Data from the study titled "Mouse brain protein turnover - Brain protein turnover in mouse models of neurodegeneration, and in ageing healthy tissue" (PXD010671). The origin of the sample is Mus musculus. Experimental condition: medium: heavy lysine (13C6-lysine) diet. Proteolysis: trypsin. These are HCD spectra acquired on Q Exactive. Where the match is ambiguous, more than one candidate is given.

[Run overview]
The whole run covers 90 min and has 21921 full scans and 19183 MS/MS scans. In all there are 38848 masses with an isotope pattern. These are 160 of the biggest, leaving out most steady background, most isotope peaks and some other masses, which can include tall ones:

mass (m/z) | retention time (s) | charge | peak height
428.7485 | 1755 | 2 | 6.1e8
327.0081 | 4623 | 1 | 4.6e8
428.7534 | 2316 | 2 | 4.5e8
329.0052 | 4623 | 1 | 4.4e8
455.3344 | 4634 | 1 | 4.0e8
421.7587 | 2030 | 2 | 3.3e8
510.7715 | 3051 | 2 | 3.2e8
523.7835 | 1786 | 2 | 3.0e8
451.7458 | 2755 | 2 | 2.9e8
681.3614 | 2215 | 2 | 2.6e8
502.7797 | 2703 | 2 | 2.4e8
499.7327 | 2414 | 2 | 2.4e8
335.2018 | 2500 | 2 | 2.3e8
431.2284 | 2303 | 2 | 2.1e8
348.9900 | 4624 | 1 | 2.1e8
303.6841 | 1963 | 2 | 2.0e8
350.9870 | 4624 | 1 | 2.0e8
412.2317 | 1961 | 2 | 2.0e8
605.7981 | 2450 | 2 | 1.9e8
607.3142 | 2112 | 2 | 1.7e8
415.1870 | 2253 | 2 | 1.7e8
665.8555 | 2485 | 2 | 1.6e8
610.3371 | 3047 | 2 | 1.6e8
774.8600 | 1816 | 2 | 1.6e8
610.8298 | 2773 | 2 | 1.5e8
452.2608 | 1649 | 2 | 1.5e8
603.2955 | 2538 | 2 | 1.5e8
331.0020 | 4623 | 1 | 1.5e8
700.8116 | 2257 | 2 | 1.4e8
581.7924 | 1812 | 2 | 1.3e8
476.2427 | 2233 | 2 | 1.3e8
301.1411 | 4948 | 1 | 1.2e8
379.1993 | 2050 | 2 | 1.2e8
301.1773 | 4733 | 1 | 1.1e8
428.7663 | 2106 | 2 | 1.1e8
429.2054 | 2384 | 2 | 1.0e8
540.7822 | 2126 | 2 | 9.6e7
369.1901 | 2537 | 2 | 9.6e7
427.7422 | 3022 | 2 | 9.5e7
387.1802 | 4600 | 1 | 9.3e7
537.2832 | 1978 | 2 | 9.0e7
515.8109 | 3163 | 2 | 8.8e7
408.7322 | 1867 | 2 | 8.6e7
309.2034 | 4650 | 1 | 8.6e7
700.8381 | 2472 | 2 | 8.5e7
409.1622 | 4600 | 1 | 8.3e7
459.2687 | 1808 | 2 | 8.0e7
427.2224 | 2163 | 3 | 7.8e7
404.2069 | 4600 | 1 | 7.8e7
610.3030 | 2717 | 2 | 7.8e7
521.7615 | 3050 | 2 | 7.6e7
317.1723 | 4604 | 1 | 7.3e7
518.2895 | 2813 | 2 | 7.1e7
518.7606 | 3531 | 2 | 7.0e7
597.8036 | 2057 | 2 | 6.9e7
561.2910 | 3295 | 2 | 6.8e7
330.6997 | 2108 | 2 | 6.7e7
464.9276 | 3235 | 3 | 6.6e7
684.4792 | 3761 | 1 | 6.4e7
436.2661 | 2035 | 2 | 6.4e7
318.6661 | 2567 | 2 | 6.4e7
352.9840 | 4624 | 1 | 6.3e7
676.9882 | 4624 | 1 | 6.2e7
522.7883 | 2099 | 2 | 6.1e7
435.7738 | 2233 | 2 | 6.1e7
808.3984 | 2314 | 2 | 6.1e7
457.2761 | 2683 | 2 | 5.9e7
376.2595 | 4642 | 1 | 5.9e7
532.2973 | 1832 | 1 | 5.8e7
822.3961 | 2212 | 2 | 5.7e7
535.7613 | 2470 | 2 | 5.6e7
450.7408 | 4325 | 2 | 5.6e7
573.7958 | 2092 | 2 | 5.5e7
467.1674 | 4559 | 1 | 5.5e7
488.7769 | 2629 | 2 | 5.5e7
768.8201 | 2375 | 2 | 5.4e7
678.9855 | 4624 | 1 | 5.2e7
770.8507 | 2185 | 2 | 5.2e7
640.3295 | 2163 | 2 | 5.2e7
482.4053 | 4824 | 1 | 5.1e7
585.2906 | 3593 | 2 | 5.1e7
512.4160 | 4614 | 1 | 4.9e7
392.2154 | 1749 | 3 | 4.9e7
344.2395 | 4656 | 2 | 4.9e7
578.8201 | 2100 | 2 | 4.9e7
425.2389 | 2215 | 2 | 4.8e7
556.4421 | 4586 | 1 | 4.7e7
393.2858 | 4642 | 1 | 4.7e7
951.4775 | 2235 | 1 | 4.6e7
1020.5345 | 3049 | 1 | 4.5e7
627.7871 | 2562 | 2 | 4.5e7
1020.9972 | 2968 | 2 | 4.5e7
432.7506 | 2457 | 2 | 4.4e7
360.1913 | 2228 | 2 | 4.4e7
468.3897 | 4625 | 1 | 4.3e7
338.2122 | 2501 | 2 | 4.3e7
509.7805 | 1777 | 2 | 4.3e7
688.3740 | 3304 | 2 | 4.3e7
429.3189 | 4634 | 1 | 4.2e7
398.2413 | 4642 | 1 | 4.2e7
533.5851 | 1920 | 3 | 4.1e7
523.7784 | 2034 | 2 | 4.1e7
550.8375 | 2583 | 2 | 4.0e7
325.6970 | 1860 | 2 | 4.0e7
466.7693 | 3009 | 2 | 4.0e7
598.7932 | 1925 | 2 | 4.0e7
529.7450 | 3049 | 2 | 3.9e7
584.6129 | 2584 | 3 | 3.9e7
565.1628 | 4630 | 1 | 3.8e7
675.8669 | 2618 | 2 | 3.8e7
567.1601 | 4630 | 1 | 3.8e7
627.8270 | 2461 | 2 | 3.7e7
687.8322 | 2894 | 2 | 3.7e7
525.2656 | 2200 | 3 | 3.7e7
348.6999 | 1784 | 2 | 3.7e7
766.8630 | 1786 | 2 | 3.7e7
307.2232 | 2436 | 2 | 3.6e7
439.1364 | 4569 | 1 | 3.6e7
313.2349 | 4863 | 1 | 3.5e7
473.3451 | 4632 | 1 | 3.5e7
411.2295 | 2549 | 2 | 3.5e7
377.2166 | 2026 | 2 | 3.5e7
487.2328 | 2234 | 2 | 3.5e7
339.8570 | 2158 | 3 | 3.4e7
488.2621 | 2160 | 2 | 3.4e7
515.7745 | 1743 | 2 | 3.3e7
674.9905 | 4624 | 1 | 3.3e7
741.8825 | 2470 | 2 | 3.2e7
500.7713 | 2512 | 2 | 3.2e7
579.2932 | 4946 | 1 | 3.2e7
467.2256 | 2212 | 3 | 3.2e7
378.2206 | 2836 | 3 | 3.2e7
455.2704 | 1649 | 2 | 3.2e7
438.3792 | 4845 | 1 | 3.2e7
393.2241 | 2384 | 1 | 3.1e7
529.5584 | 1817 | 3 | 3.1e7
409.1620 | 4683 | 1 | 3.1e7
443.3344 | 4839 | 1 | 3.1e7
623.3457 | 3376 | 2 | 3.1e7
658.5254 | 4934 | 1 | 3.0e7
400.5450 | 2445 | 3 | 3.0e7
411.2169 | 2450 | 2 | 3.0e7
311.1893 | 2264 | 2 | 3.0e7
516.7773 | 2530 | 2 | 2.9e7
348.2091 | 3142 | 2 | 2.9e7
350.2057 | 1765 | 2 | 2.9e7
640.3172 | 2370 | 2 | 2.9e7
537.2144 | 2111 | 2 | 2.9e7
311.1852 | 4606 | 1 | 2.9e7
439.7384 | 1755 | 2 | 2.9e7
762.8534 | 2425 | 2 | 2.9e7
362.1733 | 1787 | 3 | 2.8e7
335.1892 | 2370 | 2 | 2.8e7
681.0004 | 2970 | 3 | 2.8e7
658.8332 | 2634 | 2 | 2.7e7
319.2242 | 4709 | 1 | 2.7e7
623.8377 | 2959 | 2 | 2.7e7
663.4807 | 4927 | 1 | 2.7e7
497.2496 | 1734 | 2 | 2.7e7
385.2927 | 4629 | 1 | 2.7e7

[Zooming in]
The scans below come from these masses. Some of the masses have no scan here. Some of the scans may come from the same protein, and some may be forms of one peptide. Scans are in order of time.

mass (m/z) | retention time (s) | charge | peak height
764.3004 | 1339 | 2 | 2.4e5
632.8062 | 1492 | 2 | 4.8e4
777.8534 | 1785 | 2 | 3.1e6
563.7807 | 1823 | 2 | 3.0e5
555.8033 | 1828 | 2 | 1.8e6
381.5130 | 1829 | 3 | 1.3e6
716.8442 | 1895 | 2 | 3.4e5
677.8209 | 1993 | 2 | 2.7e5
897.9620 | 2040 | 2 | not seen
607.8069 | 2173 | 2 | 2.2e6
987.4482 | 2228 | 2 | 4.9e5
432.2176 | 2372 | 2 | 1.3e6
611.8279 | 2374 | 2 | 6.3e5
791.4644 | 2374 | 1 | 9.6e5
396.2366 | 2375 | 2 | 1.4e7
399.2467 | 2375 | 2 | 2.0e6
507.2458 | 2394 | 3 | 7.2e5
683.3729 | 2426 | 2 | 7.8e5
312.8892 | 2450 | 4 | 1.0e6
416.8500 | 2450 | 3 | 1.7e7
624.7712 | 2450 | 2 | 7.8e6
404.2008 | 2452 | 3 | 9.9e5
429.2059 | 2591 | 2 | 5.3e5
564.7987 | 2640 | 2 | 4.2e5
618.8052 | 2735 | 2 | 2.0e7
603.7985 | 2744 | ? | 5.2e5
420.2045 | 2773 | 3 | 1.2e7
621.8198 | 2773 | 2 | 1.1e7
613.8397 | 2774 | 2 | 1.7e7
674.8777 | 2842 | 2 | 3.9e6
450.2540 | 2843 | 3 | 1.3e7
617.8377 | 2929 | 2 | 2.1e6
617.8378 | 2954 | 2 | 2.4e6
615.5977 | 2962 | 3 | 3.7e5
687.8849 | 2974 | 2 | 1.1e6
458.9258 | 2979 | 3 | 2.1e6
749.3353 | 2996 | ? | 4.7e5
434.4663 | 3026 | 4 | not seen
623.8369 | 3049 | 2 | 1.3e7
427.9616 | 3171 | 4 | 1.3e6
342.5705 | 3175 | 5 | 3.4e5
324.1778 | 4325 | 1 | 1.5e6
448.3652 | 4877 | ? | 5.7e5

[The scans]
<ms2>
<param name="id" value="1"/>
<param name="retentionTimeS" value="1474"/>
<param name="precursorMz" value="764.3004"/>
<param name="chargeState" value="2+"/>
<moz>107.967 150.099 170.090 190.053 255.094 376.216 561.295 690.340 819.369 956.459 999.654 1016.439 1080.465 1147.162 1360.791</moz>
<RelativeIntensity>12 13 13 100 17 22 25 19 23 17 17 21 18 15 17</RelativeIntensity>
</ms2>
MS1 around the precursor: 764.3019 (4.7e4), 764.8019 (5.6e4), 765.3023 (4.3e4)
Plausible peptides:
- [Acetyl]-M[Oxidation]EENM[Oxidation]EEGQTQK (prob. 99%)
Fragment assignments:
- b1, 190.053
- y3, 376.216
- y5, 561.295
- y6, 690.340
- y7, 819.369
- y9, 1080.465

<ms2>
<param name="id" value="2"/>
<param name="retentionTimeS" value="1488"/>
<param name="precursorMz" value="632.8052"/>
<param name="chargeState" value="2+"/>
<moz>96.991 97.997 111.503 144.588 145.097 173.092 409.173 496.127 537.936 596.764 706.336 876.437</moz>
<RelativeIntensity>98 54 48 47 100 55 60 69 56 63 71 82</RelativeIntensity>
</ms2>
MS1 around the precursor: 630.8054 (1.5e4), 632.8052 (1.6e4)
Plausible peptides: no reliable match

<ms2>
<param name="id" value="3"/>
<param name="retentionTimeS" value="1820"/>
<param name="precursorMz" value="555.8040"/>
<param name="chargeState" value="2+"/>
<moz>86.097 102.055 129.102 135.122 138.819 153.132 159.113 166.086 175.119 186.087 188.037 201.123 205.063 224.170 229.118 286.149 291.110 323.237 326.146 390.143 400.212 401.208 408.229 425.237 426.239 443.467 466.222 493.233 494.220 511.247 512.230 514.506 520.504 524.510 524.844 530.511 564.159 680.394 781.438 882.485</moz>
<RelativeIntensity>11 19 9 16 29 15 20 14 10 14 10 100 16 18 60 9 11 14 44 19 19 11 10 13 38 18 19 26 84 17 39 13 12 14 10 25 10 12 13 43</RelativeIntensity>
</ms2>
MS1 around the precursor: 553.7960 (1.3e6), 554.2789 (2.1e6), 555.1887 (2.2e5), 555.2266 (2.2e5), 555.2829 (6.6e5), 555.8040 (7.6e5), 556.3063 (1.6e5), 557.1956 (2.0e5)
Plausible peptides:
- VETTEDLVAK[Label:13C(6)] (prob. 99%)
Fragment assignments:
- imm L/I, 86.097
- imm E, 102.055
- y1-H2O, 135.122
- y1, 153.132
- a2, 201.123
- y2, 224.170
- b2, 229.118
- y3, 323.237
- y6, 680.394
- y7, 781.438
- y8, 882.485

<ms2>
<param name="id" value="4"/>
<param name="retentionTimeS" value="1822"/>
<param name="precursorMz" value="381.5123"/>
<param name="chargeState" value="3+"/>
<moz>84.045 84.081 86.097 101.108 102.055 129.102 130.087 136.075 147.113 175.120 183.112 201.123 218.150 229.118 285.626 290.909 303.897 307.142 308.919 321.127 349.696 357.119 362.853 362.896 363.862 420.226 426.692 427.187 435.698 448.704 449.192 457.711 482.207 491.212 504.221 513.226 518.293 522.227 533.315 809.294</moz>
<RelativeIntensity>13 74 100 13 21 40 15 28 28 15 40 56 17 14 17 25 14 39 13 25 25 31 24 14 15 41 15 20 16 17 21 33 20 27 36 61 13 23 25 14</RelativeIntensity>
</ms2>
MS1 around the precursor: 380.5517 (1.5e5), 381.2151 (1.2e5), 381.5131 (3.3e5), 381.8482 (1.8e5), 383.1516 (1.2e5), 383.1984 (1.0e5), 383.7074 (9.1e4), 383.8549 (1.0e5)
Plausible peptides:
- VETTEDLVAK, carrying a calcium ion in place of two protons (+37.947 Da) at an undetermined site (prob. 40%)
- something unlisted (prob. 60%)
Fragment assignments:
- imm E-H2O, 84.045
- imm K-NH3, 84.081
- imm L/I, 86.097
- imm K, 101.108
- imm E, 102.055
- y1-H2O, 129.102
- y1-NH3, 130.087
- y1, 147.113
- a2, 201.123
- y2, 218.150
- b2, 229.118
- y8-H2O^2, 448.704
- y8-NH3^2, 449.192
- y8^2, 457.711
- y9-H2O^2, 513.226
- y9^2, 522.227

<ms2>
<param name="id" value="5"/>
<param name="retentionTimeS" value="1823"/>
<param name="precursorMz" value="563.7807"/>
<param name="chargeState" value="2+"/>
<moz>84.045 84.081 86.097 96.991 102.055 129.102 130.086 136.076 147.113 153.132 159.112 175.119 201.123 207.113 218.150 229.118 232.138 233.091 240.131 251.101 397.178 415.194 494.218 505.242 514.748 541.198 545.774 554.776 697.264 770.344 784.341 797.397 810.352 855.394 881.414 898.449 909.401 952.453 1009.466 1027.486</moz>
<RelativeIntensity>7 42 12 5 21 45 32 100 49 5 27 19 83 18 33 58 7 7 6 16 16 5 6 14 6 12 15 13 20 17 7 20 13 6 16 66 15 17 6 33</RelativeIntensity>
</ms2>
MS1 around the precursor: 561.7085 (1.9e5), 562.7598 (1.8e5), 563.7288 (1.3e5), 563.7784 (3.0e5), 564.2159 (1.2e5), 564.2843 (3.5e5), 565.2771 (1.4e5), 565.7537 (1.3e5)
Against scan 3, this peptide measures about 15.95 Da heavier. Shared peaks include that scan's b2. Shifted by that mass: that scan's y7 to 797.397, y8 to 898.449.
Plausible peptides:
- VETTEDLVAK + a sodium ion in place of a proton (+21.982 Da) (site open) (prob. 90%)
Fragment assignments:
- imm E-H2O, 84.045
- imm K-NH3, 84.081
- imm L/I, 86.097
- imm E, 102.055
- y1-H2O, 129.102
- y1-NH3, 130.086
- y1, 147.113
- a2, 201.123
- y2, 218.150
- b2, 229.118
- y9-H2O^2, 505.242
- p-H2O^2, 554.776
- b6, 697.264
- y7, 797.397
- b7, 810.352
- y8-NH3, 881.414
- y8, 898.449
- b8, 909.401
- y9-H2O, 1009.466
- y9, 1027.486

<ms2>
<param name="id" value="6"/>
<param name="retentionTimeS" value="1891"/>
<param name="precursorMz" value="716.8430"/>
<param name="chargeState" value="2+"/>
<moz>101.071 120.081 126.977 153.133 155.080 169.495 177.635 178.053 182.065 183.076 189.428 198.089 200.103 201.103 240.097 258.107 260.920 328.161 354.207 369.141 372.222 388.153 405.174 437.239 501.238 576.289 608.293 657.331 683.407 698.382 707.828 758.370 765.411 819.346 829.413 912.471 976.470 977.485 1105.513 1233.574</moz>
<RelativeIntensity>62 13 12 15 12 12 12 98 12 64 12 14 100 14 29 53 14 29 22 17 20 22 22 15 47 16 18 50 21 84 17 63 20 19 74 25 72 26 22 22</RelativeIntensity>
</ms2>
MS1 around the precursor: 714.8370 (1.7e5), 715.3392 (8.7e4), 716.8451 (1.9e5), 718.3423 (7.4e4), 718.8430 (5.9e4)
Plausible peptides:
- AQQEFATGVM[Oxidation]SNK[Label:13C(6)] (prob. 99%)
Fragment assignments:
- imm Q, 101.071
- imm F, 120.081
- y1, 153.133
- b2-NH3, 183.076
- b2, 200.103
- int QE-H2O, 240.097
- int QE, 258.107
- b3, 328.161
- y3, 354.207
- int QEF, 405.174
- y4-CH4SO, 437.239
- y4, 501.238
- y11-H2O^2, 608.293
- y6, 657.331
- p-H2O^2, 707.828
- y7, 758.370
- y8-CH4SO, 765.411
- y8, 829.413
- y9, 976.470
- y10, 1105.513
- y11, 1233.574

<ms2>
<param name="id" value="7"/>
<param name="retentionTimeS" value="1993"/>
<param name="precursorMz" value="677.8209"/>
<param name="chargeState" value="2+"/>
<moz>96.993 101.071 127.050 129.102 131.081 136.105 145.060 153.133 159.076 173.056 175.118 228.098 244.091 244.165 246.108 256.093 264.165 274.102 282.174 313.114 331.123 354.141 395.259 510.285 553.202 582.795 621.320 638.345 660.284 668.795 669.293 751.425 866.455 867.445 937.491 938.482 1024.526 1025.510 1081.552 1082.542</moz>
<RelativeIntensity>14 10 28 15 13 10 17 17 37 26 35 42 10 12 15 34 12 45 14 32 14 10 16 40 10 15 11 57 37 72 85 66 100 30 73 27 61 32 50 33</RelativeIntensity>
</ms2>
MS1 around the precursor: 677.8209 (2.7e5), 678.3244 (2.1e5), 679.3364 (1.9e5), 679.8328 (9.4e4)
Plausible peptides:
- GDTGSADIQDLEK[Label:13C(6)] (prob. 99%)
Fragment assignments:
- imm Q, 101.071
- int TG-CO, 131.081
- y1-NH3, 136.105
- a2, 145.060
- y1, 153.133
- int TG, 159.076
- b2, 173.056
- int QD, 244.091
- a3, 246.108
- b3-H2O, 256.093
- y2-H2O, 264.165
- b3, 274.102
- y2, 282.174
- b4-H2O, 313.114
- b4, 331.123
- y3, 395.259
- y4, 510.285
- y11-H2O^2, 582.795
- y5-NH3, 621.320
- y5, 638.345
- y6, 751.425
- y7, 866.455
- y8, 937.491
- y9, 1024.526
- y10, 1081.552

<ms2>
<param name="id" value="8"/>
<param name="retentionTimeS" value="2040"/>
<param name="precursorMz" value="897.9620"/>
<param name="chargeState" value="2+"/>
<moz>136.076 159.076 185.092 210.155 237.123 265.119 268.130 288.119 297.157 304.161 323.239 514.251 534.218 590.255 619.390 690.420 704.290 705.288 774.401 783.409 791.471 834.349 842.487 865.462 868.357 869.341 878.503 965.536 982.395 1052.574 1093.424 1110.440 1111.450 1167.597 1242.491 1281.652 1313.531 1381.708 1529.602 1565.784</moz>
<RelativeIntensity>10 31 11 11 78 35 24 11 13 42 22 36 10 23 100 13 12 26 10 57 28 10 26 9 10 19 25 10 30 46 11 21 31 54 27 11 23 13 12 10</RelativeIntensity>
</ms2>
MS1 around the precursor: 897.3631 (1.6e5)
Plausible peptides:
- SAAPSTLDSSSTAPAQLGK[Label:13C(6)] (prob. 99%)
Fragment assignments:
- b2, 159.076
- int PS, 185.092
- y2, 210.155
- int PAQ, 297.157
- y3, 323.239
- int PSTLD, 514.251
- y6, 619.390
- y7, 690.420
- y16-H2O^2, 774.401
- y16^2, 783.409
- y8, 791.471
- y9, 878.503
- y10, 965.536
- y11, 1052.574
- y12, 1167.597

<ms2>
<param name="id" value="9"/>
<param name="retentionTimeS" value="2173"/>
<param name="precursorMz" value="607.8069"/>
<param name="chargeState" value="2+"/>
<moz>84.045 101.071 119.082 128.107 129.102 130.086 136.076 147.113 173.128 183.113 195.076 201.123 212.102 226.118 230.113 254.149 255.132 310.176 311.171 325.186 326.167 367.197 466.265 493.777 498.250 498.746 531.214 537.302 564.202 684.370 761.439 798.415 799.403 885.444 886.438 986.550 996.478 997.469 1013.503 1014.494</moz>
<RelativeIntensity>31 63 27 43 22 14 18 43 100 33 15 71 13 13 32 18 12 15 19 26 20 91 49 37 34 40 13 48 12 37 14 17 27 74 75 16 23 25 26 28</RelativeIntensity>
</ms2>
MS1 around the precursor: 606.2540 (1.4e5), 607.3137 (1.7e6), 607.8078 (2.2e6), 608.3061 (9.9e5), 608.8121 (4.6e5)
Plausible peptides: none found
Seems to contain ions of: VTQSNFAVGYK/2 at m/z 607.31, with y1 147.113, b2 201.123, y2 310.176, y3 367.197, y4 466.265, y5 537.302, y6 684.370, y7 798.415, y8 885.444, y9 1013.503

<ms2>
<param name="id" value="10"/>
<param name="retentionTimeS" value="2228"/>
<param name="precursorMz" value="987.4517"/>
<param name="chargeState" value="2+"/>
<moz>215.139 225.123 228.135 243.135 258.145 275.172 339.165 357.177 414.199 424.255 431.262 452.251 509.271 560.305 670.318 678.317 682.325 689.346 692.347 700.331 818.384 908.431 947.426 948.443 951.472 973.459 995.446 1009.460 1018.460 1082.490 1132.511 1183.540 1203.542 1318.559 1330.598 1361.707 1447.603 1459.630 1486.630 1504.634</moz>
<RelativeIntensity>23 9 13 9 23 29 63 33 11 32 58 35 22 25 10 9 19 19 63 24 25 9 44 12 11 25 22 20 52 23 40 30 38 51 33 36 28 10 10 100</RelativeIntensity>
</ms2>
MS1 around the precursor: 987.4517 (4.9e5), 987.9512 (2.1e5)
Plausible peptides:
- ELGGLGEDANAEEEEGVQK (prob. 99%)
Fragment assignments:
- a2, 215.139
- b2-H2O, 225.123
- int VQ, 228.135
- b2, 243.135
- y2-NH3, 258.145
- y2, 275.172
- b4-H2O, 339.165
- b4, 357.177
- int EGVQ, 414.199
- y4, 431.262
- b5-H2O, 452.251
- b6-H2O, 509.271
- y5, 560.305
- y6, 689.346
- y7, 818.384
- y8, 947.426
- b11-H2O, 1009.460
- y9, 1018.460
- y10, 1132.511
- y11, 1203.542
- y12, 1318.559
- y13, 1447.603
- y14-H2O, 1486.630
- y14, 1504.634

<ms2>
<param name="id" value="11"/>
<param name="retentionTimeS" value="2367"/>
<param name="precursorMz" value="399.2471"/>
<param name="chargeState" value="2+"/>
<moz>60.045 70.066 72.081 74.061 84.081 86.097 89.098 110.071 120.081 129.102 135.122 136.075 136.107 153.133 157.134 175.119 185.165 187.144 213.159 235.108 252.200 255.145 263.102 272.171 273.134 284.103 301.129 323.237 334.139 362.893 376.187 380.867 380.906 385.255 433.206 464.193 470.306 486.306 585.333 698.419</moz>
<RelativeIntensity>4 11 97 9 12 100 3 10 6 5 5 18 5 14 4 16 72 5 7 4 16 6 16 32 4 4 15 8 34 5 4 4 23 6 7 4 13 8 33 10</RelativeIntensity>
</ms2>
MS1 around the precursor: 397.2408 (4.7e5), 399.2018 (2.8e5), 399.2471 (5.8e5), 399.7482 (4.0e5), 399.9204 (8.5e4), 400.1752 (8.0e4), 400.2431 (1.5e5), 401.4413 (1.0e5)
Plausible peptides:
- VIDFAVK[Label:13C(6)] (prob. 99%)
Fragment assignments:
- imm V, 72.081
- imm L/I, 86.097
- imm F, 120.081
- y1-H2O, 135.122
- y1-NH3, 136.107
- y1, 153.133
- a2, 185.165
- b2, 213.159
- int DF-CO, 235.108
- y2, 252.200
- int DF, 263.102
- y3, 323.237
- int DFA, 334.139
- int IDF, 376.187
- int DFAV, 433.206
- y4, 470.306
- y5, 585.333
- y6, 698.419

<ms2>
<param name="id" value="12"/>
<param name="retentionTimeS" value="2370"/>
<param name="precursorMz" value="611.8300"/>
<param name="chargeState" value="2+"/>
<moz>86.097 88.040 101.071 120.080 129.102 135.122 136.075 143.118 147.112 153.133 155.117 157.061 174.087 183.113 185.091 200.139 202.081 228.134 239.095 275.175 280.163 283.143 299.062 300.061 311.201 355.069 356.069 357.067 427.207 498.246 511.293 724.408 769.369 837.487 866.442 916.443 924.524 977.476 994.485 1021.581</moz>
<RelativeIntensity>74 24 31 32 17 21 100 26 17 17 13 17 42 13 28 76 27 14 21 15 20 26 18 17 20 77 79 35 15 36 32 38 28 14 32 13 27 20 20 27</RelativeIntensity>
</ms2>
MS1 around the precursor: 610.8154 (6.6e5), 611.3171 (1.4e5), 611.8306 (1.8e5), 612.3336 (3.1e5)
Plausible peptides:
- NSPSLLIAC[Carbamidomethyl]NK[Label:13C(6)] (prob. 99%)
Fragment assignments:
- imm L/I, 86.097
- y1-H2O, 135.122
- y1, 153.133
- a2, 174.087
- b2, 202.081
- y3, 427.207
- y4, 498.246
- y9^2, 511.293
- y6, 724.408
- y7, 837.487
- y8, 924.524
- y9, 1021.581

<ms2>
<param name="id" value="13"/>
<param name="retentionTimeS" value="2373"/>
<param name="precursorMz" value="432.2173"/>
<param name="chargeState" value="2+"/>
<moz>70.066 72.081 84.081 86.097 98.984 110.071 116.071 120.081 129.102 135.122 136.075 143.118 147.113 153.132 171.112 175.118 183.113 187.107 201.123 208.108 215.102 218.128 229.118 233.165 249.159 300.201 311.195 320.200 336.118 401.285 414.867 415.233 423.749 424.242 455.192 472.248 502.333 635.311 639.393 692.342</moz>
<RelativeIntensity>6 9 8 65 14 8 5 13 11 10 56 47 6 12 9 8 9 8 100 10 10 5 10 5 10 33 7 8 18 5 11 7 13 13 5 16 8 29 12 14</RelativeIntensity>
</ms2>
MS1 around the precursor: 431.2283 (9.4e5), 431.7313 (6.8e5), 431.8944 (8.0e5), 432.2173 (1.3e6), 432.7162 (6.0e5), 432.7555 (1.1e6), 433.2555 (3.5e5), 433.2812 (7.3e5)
Plausible peptides:
- DLYGDFK[Label:13C(6)] (prob. 99%)
Fragment assignments:
- imm L/I, 86.097
- imm F, 120.081
- y1-H2O, 135.122
- imm Y, 136.075
- y1, 153.132
- a2, 201.123
- b2, 229.118
- y2, 300.201
- int YGD, 336.118
- y4, 472.248
- y5, 635.311

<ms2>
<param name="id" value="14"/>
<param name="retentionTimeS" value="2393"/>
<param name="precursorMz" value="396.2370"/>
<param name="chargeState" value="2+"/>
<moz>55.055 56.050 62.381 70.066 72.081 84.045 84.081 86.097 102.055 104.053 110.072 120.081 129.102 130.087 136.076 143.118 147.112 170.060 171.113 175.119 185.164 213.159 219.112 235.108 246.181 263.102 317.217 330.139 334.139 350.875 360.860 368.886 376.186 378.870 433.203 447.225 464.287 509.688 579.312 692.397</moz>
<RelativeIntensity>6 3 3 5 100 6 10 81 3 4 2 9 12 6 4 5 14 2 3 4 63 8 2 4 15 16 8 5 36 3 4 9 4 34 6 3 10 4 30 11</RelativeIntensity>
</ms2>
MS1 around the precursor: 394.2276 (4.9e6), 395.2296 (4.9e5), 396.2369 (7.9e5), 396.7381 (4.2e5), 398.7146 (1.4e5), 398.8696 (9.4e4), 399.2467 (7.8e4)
Compared with scan 11, the neutral mass is about 6.02 Da lighter. Shared peaks include scan 11's b2. Moved by the same mass: that scan's y1 to 147.112, y2 to 246.181, y3 to 317.217, y4 to 464.287, y5 to 579.312.
Plausible peptides:
- VIDFAVK (prob. 99%)
Fragment assignments:
- imm V, 72.081
- imm K-NH3, 84.081
- imm L/I, 86.097
- imm F, 120.081
- y1-H2O, 129.102
- y1-NH3, 130.087
- int AV-CO, 143.118
- y1, 147.112
- int AV, 171.113
- a2, 185.164
- b2, 213.159
- int FA, 219.112
- int DF-CO, 235.108
- y2, 246.181
- int DF, 263.102
- y3, 317.217
- int DFA, 334.139
- int IDF, 376.186
- int DFAV, 433.203
- int IDFA, 447.225
- y4, 464.287
- y5, 579.312
- y6, 692.397

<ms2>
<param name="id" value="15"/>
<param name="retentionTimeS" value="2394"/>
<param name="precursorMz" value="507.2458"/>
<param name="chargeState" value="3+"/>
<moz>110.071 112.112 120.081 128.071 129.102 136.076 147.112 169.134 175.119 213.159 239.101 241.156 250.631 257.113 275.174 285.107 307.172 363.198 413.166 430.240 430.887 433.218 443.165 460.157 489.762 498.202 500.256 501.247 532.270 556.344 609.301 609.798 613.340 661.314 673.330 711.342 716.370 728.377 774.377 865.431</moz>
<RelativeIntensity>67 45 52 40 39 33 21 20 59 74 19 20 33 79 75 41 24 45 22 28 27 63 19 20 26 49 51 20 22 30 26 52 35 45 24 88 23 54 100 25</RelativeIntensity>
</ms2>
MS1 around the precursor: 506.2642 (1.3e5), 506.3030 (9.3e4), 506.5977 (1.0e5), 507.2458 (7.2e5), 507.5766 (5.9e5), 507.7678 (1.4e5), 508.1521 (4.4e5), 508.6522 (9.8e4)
Plausible peptides:
- [Delta:H(2)C(2)]-EEQELHDIHSTR (prob. 90%)
Fragment assignments:
- imm H, 110.071
- a1, 128.071
- y1, 175.119
- y4^2, 250.631
- a2, 257.113
- b2, 285.107
- y5^2, 307.172
- y3, 363.198
- b3, 413.166
- y7^2, 433.218
- y8^2, 489.762
- y4, 500.256
- y10-H2O^2, 609.301
- y10-NH3^2, 609.798
- y5, 613.340
- y6-NH3, 711.342
- y6, 728.377
- y7, 865.431

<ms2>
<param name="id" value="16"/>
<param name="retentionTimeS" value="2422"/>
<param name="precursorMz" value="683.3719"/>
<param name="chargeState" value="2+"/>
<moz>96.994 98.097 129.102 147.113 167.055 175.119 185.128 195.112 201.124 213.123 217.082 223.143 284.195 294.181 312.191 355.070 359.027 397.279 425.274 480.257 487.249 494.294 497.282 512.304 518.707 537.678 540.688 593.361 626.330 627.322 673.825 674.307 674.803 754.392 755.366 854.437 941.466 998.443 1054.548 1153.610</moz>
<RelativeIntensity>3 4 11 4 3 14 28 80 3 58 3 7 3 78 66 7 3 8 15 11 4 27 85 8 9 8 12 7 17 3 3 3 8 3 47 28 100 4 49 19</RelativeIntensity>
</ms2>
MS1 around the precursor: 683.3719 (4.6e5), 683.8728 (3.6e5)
Plausible peptides:
- [Delta:H(2)C(2)]-VSVISVEEPPQR (prob. 90%)
Fragment assignments:
- a1, 98.097
- y1, 175.119
- a2, 185.128
- b2-H2O, 195.112
- int IS, 201.124
- b2, 213.123
- a3, 284.195
- b3-H2O, 294.181
- b3, 312.191
- a4, 397.279
- b4, 425.274
- y4-NH3, 480.257
- b5-H2O, 494.294
- y4, 497.282
- b5, 512.304
- b6-H2O, 593.361
- y5, 626.330
- y6, 755.366
- y7, 854.437
- y8, 941.466
- y9, 1054.548
- y10, 1153.610

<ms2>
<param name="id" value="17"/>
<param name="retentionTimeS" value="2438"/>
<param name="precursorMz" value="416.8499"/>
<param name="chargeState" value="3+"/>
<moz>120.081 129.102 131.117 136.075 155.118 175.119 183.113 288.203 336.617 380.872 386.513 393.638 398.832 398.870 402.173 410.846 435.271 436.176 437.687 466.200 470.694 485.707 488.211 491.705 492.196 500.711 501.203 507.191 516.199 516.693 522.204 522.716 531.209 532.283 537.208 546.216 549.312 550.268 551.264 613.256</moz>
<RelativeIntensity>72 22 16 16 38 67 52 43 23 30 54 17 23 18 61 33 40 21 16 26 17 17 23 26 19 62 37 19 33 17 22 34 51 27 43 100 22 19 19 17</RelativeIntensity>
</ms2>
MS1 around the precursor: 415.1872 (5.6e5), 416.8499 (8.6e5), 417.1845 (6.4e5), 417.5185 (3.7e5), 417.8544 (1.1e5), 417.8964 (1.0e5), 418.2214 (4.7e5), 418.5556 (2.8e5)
Plausible peptides:
- IC[Carbamidomethyl]TASENFLR and a calcium ion in place of two protons (+37.947 Da), position not fixed by the fragments (prob. 90%)
Fragment assignments:
- imm F, 120.081
- y1, 175.119
- y2, 288.203
- y6^2, 402.173
- p-H2O^3, 410.846
- y3, 435.271
- y7^2, 437.687
- y8^2, 488.211
- y4-NH3, 532.283
- y4, 549.312

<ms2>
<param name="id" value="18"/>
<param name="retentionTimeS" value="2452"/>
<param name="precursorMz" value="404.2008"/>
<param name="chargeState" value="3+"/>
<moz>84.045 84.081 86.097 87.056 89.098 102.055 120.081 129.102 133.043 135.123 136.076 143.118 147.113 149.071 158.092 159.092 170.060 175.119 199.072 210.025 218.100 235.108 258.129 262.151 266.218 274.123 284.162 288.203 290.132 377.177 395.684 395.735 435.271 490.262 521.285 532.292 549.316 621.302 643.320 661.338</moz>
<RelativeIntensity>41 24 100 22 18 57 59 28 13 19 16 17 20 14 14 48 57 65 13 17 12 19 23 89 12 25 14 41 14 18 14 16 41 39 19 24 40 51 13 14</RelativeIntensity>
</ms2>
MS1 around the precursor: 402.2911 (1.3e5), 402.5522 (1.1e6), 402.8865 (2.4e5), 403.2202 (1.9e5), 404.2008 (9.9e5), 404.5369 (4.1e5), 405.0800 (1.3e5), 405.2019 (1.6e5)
Against scan 17, this peptide measures about 37.95 Da lighter. The peaks in common include that scan's y1, y2, y3 and y4.
Plausible peptides:
- IC[Carbamidomethyl]TASENFLR (prob. 99%)
Fragment assignments:
- imm E-H2O, 84.045
- imm L/I, 86.097
- imm N, 87.056
- imm E, 102.055
- imm F, 120.081
- imm C(cam), 133.043
- y1-NH3, 158.092
- y1, 175.119
- b2, 274.123
- y2, 288.203
- y3, 435.271
- y4-NH3, 532.292
- y4, 549.316

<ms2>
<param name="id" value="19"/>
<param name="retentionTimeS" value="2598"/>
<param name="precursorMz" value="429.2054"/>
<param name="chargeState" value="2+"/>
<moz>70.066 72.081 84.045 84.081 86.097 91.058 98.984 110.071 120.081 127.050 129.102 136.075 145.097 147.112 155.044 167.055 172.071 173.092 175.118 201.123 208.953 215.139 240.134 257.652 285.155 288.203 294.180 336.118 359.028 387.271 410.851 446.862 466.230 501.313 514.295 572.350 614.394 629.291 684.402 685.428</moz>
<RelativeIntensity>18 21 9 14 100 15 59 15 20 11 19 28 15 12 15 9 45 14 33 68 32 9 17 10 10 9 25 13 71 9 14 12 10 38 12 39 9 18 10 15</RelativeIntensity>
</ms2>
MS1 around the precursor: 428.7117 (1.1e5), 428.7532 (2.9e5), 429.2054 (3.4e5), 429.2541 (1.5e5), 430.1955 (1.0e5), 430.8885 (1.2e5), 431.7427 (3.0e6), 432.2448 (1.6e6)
Relative to scan 13, the neutral mass is about 6.02 Da lighter. Moved by the same mass: that scan's y1 to 147.112, y2 to 294.180, y4 to 466.230, y5 to 629.291.
Plausible peptides:
- DLYGDFK (prob. 95%)
Fragment assignments:
- imm K-NH3, 84.081
- imm L/I, 86.097
- imm F, 120.081
- y1-H2O, 129.102
- imm Y, 136.075
- y1, 147.112
- a2, 201.123
- y2, 294.180
- int YGD, 336.118
- y4, 466.230
- y5, 629.291

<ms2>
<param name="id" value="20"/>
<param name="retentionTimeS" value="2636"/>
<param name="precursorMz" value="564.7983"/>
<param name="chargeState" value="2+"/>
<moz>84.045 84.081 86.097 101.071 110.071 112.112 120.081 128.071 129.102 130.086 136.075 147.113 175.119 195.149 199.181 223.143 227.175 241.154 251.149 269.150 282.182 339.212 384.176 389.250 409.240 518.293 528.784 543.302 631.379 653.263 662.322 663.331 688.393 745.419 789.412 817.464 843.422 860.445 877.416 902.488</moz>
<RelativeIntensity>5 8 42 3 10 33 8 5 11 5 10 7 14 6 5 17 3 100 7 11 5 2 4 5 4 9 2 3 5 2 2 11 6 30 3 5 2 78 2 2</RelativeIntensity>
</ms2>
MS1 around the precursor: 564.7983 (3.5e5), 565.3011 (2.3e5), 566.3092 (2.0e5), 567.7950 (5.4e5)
Plausible peptides:
- [Delta:H(2)C(2)]-EIDGGLETLR (prob. 85%)
- something unlisted (prob. 15%)
Fragment assignments:
- imm E-H2O, 84.045
- imm L/I, 86.097
- a1, 128.071
- y1, 175.119
- a2, 241.154
- b2, 269.150
- b3, 384.176
- y3, 389.250
- y4, 518.293
- y5, 631.379
- y6, 688.393
- y7, 745.419
- y8-NH3, 843.422
- y8, 860.445

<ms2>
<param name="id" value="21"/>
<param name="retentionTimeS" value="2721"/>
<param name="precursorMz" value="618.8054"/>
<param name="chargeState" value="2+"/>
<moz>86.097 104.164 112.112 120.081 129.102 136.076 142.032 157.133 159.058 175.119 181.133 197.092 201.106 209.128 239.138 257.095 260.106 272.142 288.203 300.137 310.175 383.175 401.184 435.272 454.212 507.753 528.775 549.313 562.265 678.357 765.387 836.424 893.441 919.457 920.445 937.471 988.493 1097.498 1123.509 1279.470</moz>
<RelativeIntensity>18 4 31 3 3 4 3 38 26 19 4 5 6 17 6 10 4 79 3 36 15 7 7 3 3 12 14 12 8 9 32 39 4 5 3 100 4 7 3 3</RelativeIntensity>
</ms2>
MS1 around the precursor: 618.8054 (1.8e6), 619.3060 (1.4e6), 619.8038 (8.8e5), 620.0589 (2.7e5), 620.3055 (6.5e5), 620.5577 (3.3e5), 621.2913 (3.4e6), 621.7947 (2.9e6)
Compared with scan 18, the neutral mass is about 26.02 Da heavier. The peaks in common include that scan's y1, y2, y3 and y4. Moved by the same mass: that scan's b2 to 300.137.
Plausible peptides:
- [Delta:H(2)C(2)]-IC[Carbamidomethyl]TASENFLR (prob. 80%)
- something unlisted (prob. 20%)
Fragment assignments:
- imm L/I, 86.097
- a1, 112.112
- imm F, 120.081
- y1, 175.119
- a2, 272.142
- y2, 288.203
- b2, 300.137
- b3-H2O, 383.175
- b3, 401.184
- y3, 435.272
- b4-H2O, 454.212
- y4, 549.313
- y5, 678.357
- y6, 765.387
- y7, 836.424
- y8-H2O, 919.457
- y8-NH3, 920.445
- y8, 937.471
- y9, 1097.498

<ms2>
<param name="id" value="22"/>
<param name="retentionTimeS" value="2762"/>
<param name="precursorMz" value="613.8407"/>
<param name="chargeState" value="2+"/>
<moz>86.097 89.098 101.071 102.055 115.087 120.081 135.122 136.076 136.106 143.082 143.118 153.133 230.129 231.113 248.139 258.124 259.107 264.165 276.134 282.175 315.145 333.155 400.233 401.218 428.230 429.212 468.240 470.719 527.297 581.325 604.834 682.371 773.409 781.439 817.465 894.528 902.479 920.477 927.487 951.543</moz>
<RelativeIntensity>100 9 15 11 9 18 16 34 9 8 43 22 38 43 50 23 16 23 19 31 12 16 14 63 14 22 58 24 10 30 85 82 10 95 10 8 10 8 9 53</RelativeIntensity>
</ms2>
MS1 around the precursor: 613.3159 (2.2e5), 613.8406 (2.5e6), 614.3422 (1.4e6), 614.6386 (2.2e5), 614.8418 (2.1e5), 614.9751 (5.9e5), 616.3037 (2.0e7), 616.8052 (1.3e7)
Plausible peptides:
- QFGIVTIGEEK[Label:13C(6)] (prob. 99%)
Fragment assignments:
- imm L/I, 86.097
- a1, 101.071
- imm E, 102.055
- imm F, 120.081
- y1-H2O, 135.122
- y1-NH3, 136.106
- y1, 153.133
- a2, 248.139
- b2-H2O, 258.124
- b2-NH3, 259.107
- y2-H2O, 264.165
- b2, 276.134
- y2, 282.175
- b3-H2O, 315.145
- b3, 333.155
- b4-H2O, 428.230
- b4-NH3, 429.212
- y4, 468.240
- b5-H2O, 527.297
- y5, 581.325
- p-H2O^2, 604.834
- y6, 682.371
- y7, 781.439
- y8, 894.528
- b9-H2O, 927.487
- y9, 951.543

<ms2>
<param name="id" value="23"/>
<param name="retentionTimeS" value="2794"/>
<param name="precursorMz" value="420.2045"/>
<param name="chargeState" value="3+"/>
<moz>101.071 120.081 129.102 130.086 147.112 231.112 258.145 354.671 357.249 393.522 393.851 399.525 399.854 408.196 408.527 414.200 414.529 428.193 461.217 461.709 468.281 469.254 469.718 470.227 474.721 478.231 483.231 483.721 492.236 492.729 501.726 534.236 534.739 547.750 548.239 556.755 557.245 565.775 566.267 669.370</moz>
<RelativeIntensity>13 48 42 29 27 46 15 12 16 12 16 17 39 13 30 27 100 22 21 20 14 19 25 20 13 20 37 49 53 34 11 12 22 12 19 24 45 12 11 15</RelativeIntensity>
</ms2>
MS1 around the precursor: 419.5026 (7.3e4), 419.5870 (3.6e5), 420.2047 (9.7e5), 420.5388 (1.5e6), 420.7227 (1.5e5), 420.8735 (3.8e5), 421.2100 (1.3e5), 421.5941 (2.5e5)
Plausible peptides:
- QFGIVTIGEEK with a calcium ion in place of two protons (+37.947 Da); the site is not settled (prob. 35%)
- something unlisted (prob. 65%)
Fragment assignments:
- a1, 101.071
- imm F, 120.081
- y1-H2O, 129.102
- y1-NH3, 130.086
- y1, 147.112
- y2-H2O, 258.145
- p-H2O^3, 414.200
- p-NH3^3, 414.529
- y9-H2O^2, 483.231
- y9-NH3^2, 483.721
- y9^2, 492.236
- y10^2, 565.775

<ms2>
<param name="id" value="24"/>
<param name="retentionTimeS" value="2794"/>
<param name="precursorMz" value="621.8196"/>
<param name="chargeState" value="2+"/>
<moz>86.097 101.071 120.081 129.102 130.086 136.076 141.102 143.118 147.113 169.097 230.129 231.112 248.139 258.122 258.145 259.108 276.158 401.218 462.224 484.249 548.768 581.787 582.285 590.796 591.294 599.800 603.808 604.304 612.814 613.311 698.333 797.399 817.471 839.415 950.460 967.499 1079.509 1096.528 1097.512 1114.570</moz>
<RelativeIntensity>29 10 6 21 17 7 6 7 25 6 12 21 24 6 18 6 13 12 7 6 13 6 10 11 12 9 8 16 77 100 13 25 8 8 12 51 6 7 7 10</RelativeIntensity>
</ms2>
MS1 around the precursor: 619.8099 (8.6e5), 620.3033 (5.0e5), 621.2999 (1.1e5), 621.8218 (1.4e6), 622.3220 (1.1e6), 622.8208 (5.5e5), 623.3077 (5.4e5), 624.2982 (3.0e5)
Plausible peptides:
- QFGIVTIGEEK and a sodium ion in place of a proton (+21.982 Da), position not fixed by the fragments (prob. 90%)
Fragment assignments:
- imm L/I, 86.097
- a1, 101.071
- imm F, 120.081
- y1-H2O, 129.102
- y1-NH3, 130.086
- y1, 147.113
- a2, 248.139
- b2-H2O, 258.122
- y2-H2O, 258.145
- b2-NH3, 259.108
- y2, 276.158
- y9^2, 484.249
- p-H2O^2, 612.814
- p-NH3^2, 613.311
- y6, 698.333
- y7, 797.399
- b9-NH3, 950.460
- b9, 967.499
- b10-NH3, 1079.509
- b10, 1096.528
- y10, 1114.570

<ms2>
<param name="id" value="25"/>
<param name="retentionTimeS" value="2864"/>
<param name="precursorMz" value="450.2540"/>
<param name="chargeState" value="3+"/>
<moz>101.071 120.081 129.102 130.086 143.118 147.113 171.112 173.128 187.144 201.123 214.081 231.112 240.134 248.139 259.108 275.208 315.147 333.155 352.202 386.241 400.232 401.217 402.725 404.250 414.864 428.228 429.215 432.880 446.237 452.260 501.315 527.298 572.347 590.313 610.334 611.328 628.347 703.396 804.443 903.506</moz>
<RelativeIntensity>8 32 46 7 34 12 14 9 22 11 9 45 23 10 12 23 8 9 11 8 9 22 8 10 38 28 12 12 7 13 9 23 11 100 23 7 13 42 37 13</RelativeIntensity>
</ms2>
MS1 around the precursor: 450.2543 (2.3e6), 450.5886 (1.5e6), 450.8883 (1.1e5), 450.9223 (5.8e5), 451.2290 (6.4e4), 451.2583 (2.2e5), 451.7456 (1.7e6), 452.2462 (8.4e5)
Relative to scan 24, the neutral mass is about 106.12 Da heavier. Recurring here: scan 24's y1. Moved by the same mass: that scan's y6 to 804.443 (y7 here), y7 to 903.506 (y8 here).
Plausible peptides:
- QFGIVTIGEEKK (prob. 99%)
Fragment assignments:
- a1, 101.071
- imm F, 120.081
- y1-H2O, 129.102
- y1-NH3, 130.086
- int GI-CO, 143.118
- y1, 147.113
- int GI, 171.112
- int VT-CO, 173.128
- int VT, 201.123
- a2, 248.139
- b2-NH3, 259.108
- y2, 275.208
- b3-H2O, 315.147
- b3, 333.155
- y6^2, 352.202
- y3-H2O, 386.241
- y7^2, 402.725
- y3, 404.250
- b4-H2O, 428.228
- b4-NH3, 429.215
- b4, 446.237
- y8^2, 452.260
- b5-H2O, 527.298
- y5, 590.313
- b6-H2O, 628.347
- y6, 703.396
- y7, 804.443
- y8, 903.506

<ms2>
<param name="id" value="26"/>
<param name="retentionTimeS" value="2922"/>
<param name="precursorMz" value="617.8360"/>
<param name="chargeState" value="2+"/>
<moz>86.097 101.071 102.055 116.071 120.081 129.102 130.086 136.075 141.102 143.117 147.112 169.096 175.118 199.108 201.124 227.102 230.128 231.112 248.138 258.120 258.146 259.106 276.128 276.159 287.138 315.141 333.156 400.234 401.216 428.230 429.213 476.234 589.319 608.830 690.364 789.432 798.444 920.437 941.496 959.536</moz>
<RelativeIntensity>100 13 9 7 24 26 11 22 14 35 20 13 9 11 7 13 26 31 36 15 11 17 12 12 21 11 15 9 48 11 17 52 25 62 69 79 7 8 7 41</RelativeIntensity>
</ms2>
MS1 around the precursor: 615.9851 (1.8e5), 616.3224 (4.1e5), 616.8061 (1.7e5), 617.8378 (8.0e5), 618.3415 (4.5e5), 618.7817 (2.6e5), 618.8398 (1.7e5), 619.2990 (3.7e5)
Relative to scan 24, this peptide measures about 7.97 Da lighter. Shared peaks include scan 24's y1 and y2. Moved by the same mass: that scan's y6 to 690.364, y7 to 789.432.
Plausible peptides:
- QFGIVTIGE[Methyl]EK (prob. 85%)
- something unlisted (prob. 15%)
Fragment assignments:
- imm L/I, 86.097
- a1, 101.071
- imm E, 102.055
- imm F, 120.081
- y1-H2O, 129.102
- y1-NH3, 130.086
- y1, 147.112
- int VT, 201.124
- a2, 248.138
- b2-H2O, 258.120
- y2-H2O, 258.146
- b2-NH3, 259.106
- y2, 276.159
- b3-H2O, 315.141
- b3, 333.156
- b4-H2O, 428.230
- b4-NH3, 429.213
- y4, 476.234
- y5, 589.319
- p-H2O^2, 608.830
- y6, 690.364
- y7, 789.432
- b8-H2O, 798.444
- b9-H2O, 941.496

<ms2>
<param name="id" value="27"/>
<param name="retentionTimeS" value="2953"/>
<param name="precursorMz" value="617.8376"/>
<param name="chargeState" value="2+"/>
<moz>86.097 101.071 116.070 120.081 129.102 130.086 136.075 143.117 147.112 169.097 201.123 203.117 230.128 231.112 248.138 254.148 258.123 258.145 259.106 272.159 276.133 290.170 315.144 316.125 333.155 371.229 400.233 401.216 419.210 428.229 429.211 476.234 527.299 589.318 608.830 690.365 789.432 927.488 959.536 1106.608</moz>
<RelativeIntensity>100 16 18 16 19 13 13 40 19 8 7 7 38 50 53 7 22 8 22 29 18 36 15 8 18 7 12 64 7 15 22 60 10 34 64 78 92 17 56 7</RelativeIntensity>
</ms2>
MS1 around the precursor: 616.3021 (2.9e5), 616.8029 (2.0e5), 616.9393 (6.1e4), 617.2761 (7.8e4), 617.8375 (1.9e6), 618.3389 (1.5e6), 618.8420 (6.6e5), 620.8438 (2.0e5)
Same precursor as scan 26. A modification may sit on another residue here, which would move the fragments between the two sites. Shared peaks include scan 26's b3, y1, y4, y5, y6 and y7.
Plausible peptides:
- QFGIVTIGEE[Methyl]K (prob. 90%)
Fragment assignments:
- imm L/I, 86.097
- a1, 101.071
- imm F, 120.081
- y1-H2O, 129.102
- y1-NH3, 130.086
- y1, 147.112
- int VT, 201.123
- a2, 248.138
- b2-H2O, 258.123
- b2-NH3, 259.106
- y2-H2O, 272.159
- b2, 276.133
- y2, 290.170
- b3-H2O, 315.144
- b3-NH3, 316.125
- b3, 333.155
- int GIVT, 371.229
- y3, 419.210
- b4-H2O, 428.229
- b4-NH3, 429.211
- y4, 476.234
- b5-H2O, 527.299
- y5, 589.318
- p-H2O^2, 608.830
- y6, 690.365
- y7, 789.432
- b9-H2O, 927.488
- y9, 959.536
- y10, 1106.608

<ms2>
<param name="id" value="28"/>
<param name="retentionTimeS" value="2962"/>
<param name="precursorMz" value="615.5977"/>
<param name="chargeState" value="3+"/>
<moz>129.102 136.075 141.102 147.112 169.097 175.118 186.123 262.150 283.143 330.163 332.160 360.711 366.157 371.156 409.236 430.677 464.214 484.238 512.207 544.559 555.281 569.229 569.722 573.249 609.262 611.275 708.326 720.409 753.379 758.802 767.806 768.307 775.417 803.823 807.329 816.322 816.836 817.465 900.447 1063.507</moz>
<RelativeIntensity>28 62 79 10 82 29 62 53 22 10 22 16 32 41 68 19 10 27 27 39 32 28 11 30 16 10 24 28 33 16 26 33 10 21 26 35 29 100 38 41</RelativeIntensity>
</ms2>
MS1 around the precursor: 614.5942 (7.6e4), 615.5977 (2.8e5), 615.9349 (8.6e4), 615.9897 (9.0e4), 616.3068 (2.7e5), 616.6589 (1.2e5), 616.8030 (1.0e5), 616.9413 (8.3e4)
Plausible peptides:
- NVPPGLDEYNPFSDSR + a calcium ion in place of two protons (+37.947 Da) (site open) (prob. 40%)
- something unlisted (prob. 60%)
Fragment assignments:
- imm Y, 136.075
- y1, 175.118
- a2, 186.123
- y2, 262.150
- int PFS, 332.160
- y4, 464.214
- y13^3, 512.207
- y14^3, 544.559
- y5, 611.275
- y6, 708.326
- y13-H2O^2, 758.802
- y13^2, 767.806
- y13^2 M+1, 768.307
- y14-H2O^2, 807.329

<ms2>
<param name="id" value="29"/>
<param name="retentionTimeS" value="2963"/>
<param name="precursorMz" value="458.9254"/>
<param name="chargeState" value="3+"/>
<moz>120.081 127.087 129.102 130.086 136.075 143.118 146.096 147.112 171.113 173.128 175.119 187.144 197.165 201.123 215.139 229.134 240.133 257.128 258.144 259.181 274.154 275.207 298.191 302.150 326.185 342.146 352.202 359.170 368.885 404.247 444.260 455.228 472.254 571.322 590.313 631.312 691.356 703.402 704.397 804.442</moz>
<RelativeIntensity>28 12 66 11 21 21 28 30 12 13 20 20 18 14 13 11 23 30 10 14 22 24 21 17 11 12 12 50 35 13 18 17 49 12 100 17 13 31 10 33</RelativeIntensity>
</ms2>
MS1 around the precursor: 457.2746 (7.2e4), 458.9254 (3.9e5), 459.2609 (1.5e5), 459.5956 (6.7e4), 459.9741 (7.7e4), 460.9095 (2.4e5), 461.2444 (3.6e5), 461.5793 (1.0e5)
Compared with scan 25, the neutral mass is about 26.01 Da heavier. Shared peaks include scan 25's y1, y2, y3, y5, y6, y6^2 and y7. Shifted by that mass: that scan's b3 to 359.170, b4 to 472.254.
Plausible peptides:
- [Delta:H(2)C(2)]-QFGIVTIGEEKK (prob. 90%)
Fragment assignments:
- imm F, 120.081
- a1, 127.087
- y1-H2O, 129.102
- y1-NH3, 130.086
- int GI-CO, 143.118
- y1, 147.112
- int GI, 171.113
- int VT-CO, 173.128
- int TI-CO, 187.144
- int VT, 201.123
- int TI, 215.139
- y4-H2O^2, 258.144
- a2, 274.154
- y2, 275.207
- b2, 302.150
- b3-NH3, 342.146
- y6^2, 352.202
- b3, 359.170
- y3, 404.247
- a4, 444.260
- b4-NH3, 455.228
- b4, 472.254
- b5, 571.322
- y5, 590.313
- y6, 703.402
- y7, 804.442

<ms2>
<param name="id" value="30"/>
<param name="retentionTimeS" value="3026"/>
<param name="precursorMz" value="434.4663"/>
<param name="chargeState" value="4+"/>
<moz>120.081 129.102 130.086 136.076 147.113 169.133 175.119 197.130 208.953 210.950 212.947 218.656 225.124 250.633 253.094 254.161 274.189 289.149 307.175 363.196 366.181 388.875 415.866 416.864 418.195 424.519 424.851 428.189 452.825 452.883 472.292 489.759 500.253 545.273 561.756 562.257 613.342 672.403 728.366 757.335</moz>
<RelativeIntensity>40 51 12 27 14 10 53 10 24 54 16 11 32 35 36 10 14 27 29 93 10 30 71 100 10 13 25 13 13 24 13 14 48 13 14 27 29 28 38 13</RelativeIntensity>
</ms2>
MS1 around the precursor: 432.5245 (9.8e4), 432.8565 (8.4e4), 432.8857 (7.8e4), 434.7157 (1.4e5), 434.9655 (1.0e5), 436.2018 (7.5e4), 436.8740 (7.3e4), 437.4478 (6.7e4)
Relative to scan 15, this peptide measures about 215.12 Da heavier. Shared peaks include that scan's y1, y3, y4, y4^2, y5, y5^2, y6 and y8^2.
Plausible peptides:
- [Delta:H(2)C(2)]-SKEEQELHDIHSTR (prob. 85%)
- something unlisted (prob. 15%)
Fragment assignments:
- y1, 175.119
- b2-NH3, 225.124
- y4^2, 250.633
- y7^3, 289.149
- y5^2, 307.175
- y3, 363.196
- y8^2, 489.759
- y4, 500.253
- y9-H2O^2, 545.273
- b9^2, 561.756
- y5, 613.342
- y6, 728.366
- b6, 757.335

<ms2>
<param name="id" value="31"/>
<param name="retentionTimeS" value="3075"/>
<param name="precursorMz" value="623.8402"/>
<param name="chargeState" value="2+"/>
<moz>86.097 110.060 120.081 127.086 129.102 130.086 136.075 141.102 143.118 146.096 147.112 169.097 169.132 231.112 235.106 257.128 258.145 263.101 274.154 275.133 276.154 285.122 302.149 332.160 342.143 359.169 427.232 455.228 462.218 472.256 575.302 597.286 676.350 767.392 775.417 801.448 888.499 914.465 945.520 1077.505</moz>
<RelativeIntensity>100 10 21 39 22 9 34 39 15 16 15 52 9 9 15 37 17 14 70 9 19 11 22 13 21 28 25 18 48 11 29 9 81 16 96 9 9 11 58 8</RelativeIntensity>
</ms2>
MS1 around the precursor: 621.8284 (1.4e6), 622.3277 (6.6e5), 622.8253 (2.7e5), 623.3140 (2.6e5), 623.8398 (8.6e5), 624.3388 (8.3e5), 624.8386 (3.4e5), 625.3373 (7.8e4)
Relative to scan 29, this peptide measures about 128.09 Da lighter. Recurring here: that scan's b2, b3, b4 and y1. Moved by the same mass: scan 29's y3 to 276.154 (y2 here), y5 to 462.218 (y4 here), y6 to 575.302 (y5 here), y7 to 676.350 (y6 here).
Plausible peptides:
- [Delta:H(2)C(2)]-QFGIVTIGEEK (prob. 50%)
- something unlisted (prob. 50%)
Fragment assignments:
- imm L/I, 86.097
- imm F, 120.081
- a1, 127.086
- y1-H2O, 129.102
- y1-NH3, 130.086
- y1, 147.112
- y2-H2O, 258.145
- a2, 274.154
- y2, 276.154
- b2-NH3, 285.122
- b2, 302.149
- b3-NH3, 342.143
- b3, 359.169
- b4-NH3, 455.228
- y4, 462.218
- b4, 472.256
- y5, 575.302
- y6, 676.350
- y7, 775.417
- y8, 888.499
- y9, 945.520

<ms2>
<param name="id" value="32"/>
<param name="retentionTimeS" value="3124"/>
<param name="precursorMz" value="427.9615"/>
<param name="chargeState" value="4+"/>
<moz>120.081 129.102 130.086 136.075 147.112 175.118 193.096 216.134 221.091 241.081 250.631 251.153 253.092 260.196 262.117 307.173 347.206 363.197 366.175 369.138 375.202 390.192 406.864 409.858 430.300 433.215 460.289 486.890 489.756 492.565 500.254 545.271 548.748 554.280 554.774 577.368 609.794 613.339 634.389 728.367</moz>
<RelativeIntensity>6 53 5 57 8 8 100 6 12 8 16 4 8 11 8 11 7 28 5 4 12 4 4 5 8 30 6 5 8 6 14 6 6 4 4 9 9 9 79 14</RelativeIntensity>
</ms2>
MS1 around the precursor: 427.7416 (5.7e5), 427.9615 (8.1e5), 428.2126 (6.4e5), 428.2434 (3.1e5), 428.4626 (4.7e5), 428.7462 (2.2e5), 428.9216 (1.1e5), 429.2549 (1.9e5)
Compared with scan 30, this peptide measures about 26.02 Da lighter. Shared peaks include that scan's y1, y3, y4, y4^2, y5, y5^2, y6 and y8^2. Moved by the same mass, divided by the ion's charge: that scan's b9^2 to 548.748.
Plausible peptides:
- SKEEQELHDIHSTR (prob. 99%)
Fragment assignments:
- y1, 175.118
- b2, 216.134
- y4^2, 250.631
- y5^2, 307.173
- y3, 363.197
- int LHD, 366.175
- y7^2, 433.215
- y8^2, 489.756
- y4, 500.254
- y9-H2O^2, 545.271
- b9^2, 548.748
- y9^2, 554.280
- y10-NH3^2, 609.794
- y5, 613.339
- y6, 728.367

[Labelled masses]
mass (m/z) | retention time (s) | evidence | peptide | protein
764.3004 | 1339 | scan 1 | [Acetyl]-M[Oxidation]EENM[Oxidation]EEGQTQK | Gpm6a
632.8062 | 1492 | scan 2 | unlabelled | -
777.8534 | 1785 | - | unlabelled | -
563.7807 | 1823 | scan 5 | VETTEDLVAK plus a sodium ion in place of a proton (+21.982 Da), site not determined | Etfb
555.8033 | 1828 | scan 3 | VETTEDLVAK[Label:13C(6)] | Etfb
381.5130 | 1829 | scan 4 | VETTEDLVAK + a calcium ion in place of two protons (+37.947 Da) (site open) (only a guess) | Etfb, if the peptide is right
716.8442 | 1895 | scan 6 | AQQEFATGVM[Oxidation]SNK[Label:13C(6)] | Scamp1
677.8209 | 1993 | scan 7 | GDTGSADIQDLEK[Label:13C(6)] | Srprb
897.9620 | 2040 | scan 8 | SAAPSTLDSSSTAPAQLGK[Label:13C(6)] | Srprb
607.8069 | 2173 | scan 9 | unlabelled | -
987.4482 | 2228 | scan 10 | ELGGLGEDANAEEEEGVQK | Cnpy3
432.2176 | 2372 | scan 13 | DLYGDFK[Label:13C(6)] | Gpm6a
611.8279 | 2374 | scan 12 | NSPSLLIAC[Carbamidomethyl]NK[Label:13C(6)] | Srprb
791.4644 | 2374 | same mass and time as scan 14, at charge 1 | VIDFAVK | Etfb
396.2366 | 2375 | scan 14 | VIDFAVK | Etfb
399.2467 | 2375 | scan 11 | VIDFAVK[Label:13C(6)] | Etfb
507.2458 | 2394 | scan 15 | [Delta:H(2)C(2)]-EEQELHDIHSTR | Gpm6a
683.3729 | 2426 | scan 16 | [Delta:H(2)C(2)]-VSVISVEEPPQR | Etfb
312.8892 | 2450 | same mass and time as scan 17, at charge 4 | IC[Carbamidomethyl]TASENFLR + a calcium ion in place of two protons (+37.947 Da) (site open) | Gpm6a
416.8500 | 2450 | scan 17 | IC[Carbamidomethyl]TASENFLR with a calcium ion in place of two protons (+37.947 Da); the site is not settled | Gpm6a
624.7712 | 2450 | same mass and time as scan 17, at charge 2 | IC[Carbamidomethyl]TASENFLR plus a calcium ion in place of two protons (+37.947 Da), site not determined | Gpm6a
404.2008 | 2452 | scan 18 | IC[Carbamidomethyl]TASENFLR | Gpm6a
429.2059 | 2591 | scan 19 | DLYGDFK | Gpm6a
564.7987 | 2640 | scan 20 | [Delta:H(2)C(2)]-EIDGGLETLR | Etfb
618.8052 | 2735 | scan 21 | [Delta:H(2)C(2)]-IC[Carbamidomethyl]TASENFLR (uncertain) | Gpm6a, if the peptide is right
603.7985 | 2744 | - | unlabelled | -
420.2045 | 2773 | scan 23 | QFGIVTIGEEK plus a calcium ion in place of two protons (+37.947 Da), site not determined (only a guess) | Gpm6a, if the peptide is right
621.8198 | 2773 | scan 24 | QFGIVTIGEEK with a sodium ion in place of a proton (+21.982 Da); the site is not settled | Gpm6a
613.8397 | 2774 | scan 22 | QFGIVTIGEEK[Label:13C(6)] | Gpm6a
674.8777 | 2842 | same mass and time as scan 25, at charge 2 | QFGIVTIGEEKK | Gpm6a
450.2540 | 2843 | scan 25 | QFGIVTIGEEKK | Gpm6a
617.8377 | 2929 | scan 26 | QFGIVTIGE[Methyl]EK | Gpm6a
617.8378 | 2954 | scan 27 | QFGIVTIGEE[Methyl]K | Gpm6a
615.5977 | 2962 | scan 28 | NVPPGLDEYNPFSDSR with a calcium ion in place of two protons (+37.947 Da) (unlocalised) (only a guess) | Scamp1, if the peptide is right
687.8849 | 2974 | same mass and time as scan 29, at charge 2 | [Delta:H(2)C(2)]-QFGIVTIGEEKK | Gpm6a
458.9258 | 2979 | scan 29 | [Delta:H(2)C(2)]-QFGIVTIGEEKK | Gpm6a
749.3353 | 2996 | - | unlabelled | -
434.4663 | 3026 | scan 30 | [Delta:H(2)C(2)]-SKEEQELHDIHSTR | Gpm6a
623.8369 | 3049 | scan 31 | [Delta:H(2)C(2)]-QFGIVTIGEEK (uncertain) | Gpm6a, if the peptide is right
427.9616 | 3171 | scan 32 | SKEEQELHDIHSTR | Gpm6a
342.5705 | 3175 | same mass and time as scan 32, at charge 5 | SKEEQELHDIHSTR | Gpm6a
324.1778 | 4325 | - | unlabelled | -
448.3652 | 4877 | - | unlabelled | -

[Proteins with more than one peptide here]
- Scans 1, 13, 15, 17, 18, 19, 22, 24, 25, 26, 27, 29, 30 and 32: 7 peptides of Neuronal membrane glycoprotein M6-a (Gpm6a, P35802). These scans cover residues 1-12, 112-118, 179-200 and 256-269 of its 278 residues. Scans 21, 23 and 31 may belong here too.
- Scans 3, 5, 11, 14, 16 and 20: 4 peptides of Electron transfer flavoprotein subunit beta (Etfb, Q9DCW4). These scans cover residues 13-19, 165-174, 222-233 and 239-248 of its 255 residues. Scan 4 may belong here too.
- Scans 7, 8 and 12: 3 peptides of Signal recognition particle receptor subunit beta (Srprb, P47758). These scans cover residues 169-179, 207-225 and 251-263 of its 269 residues.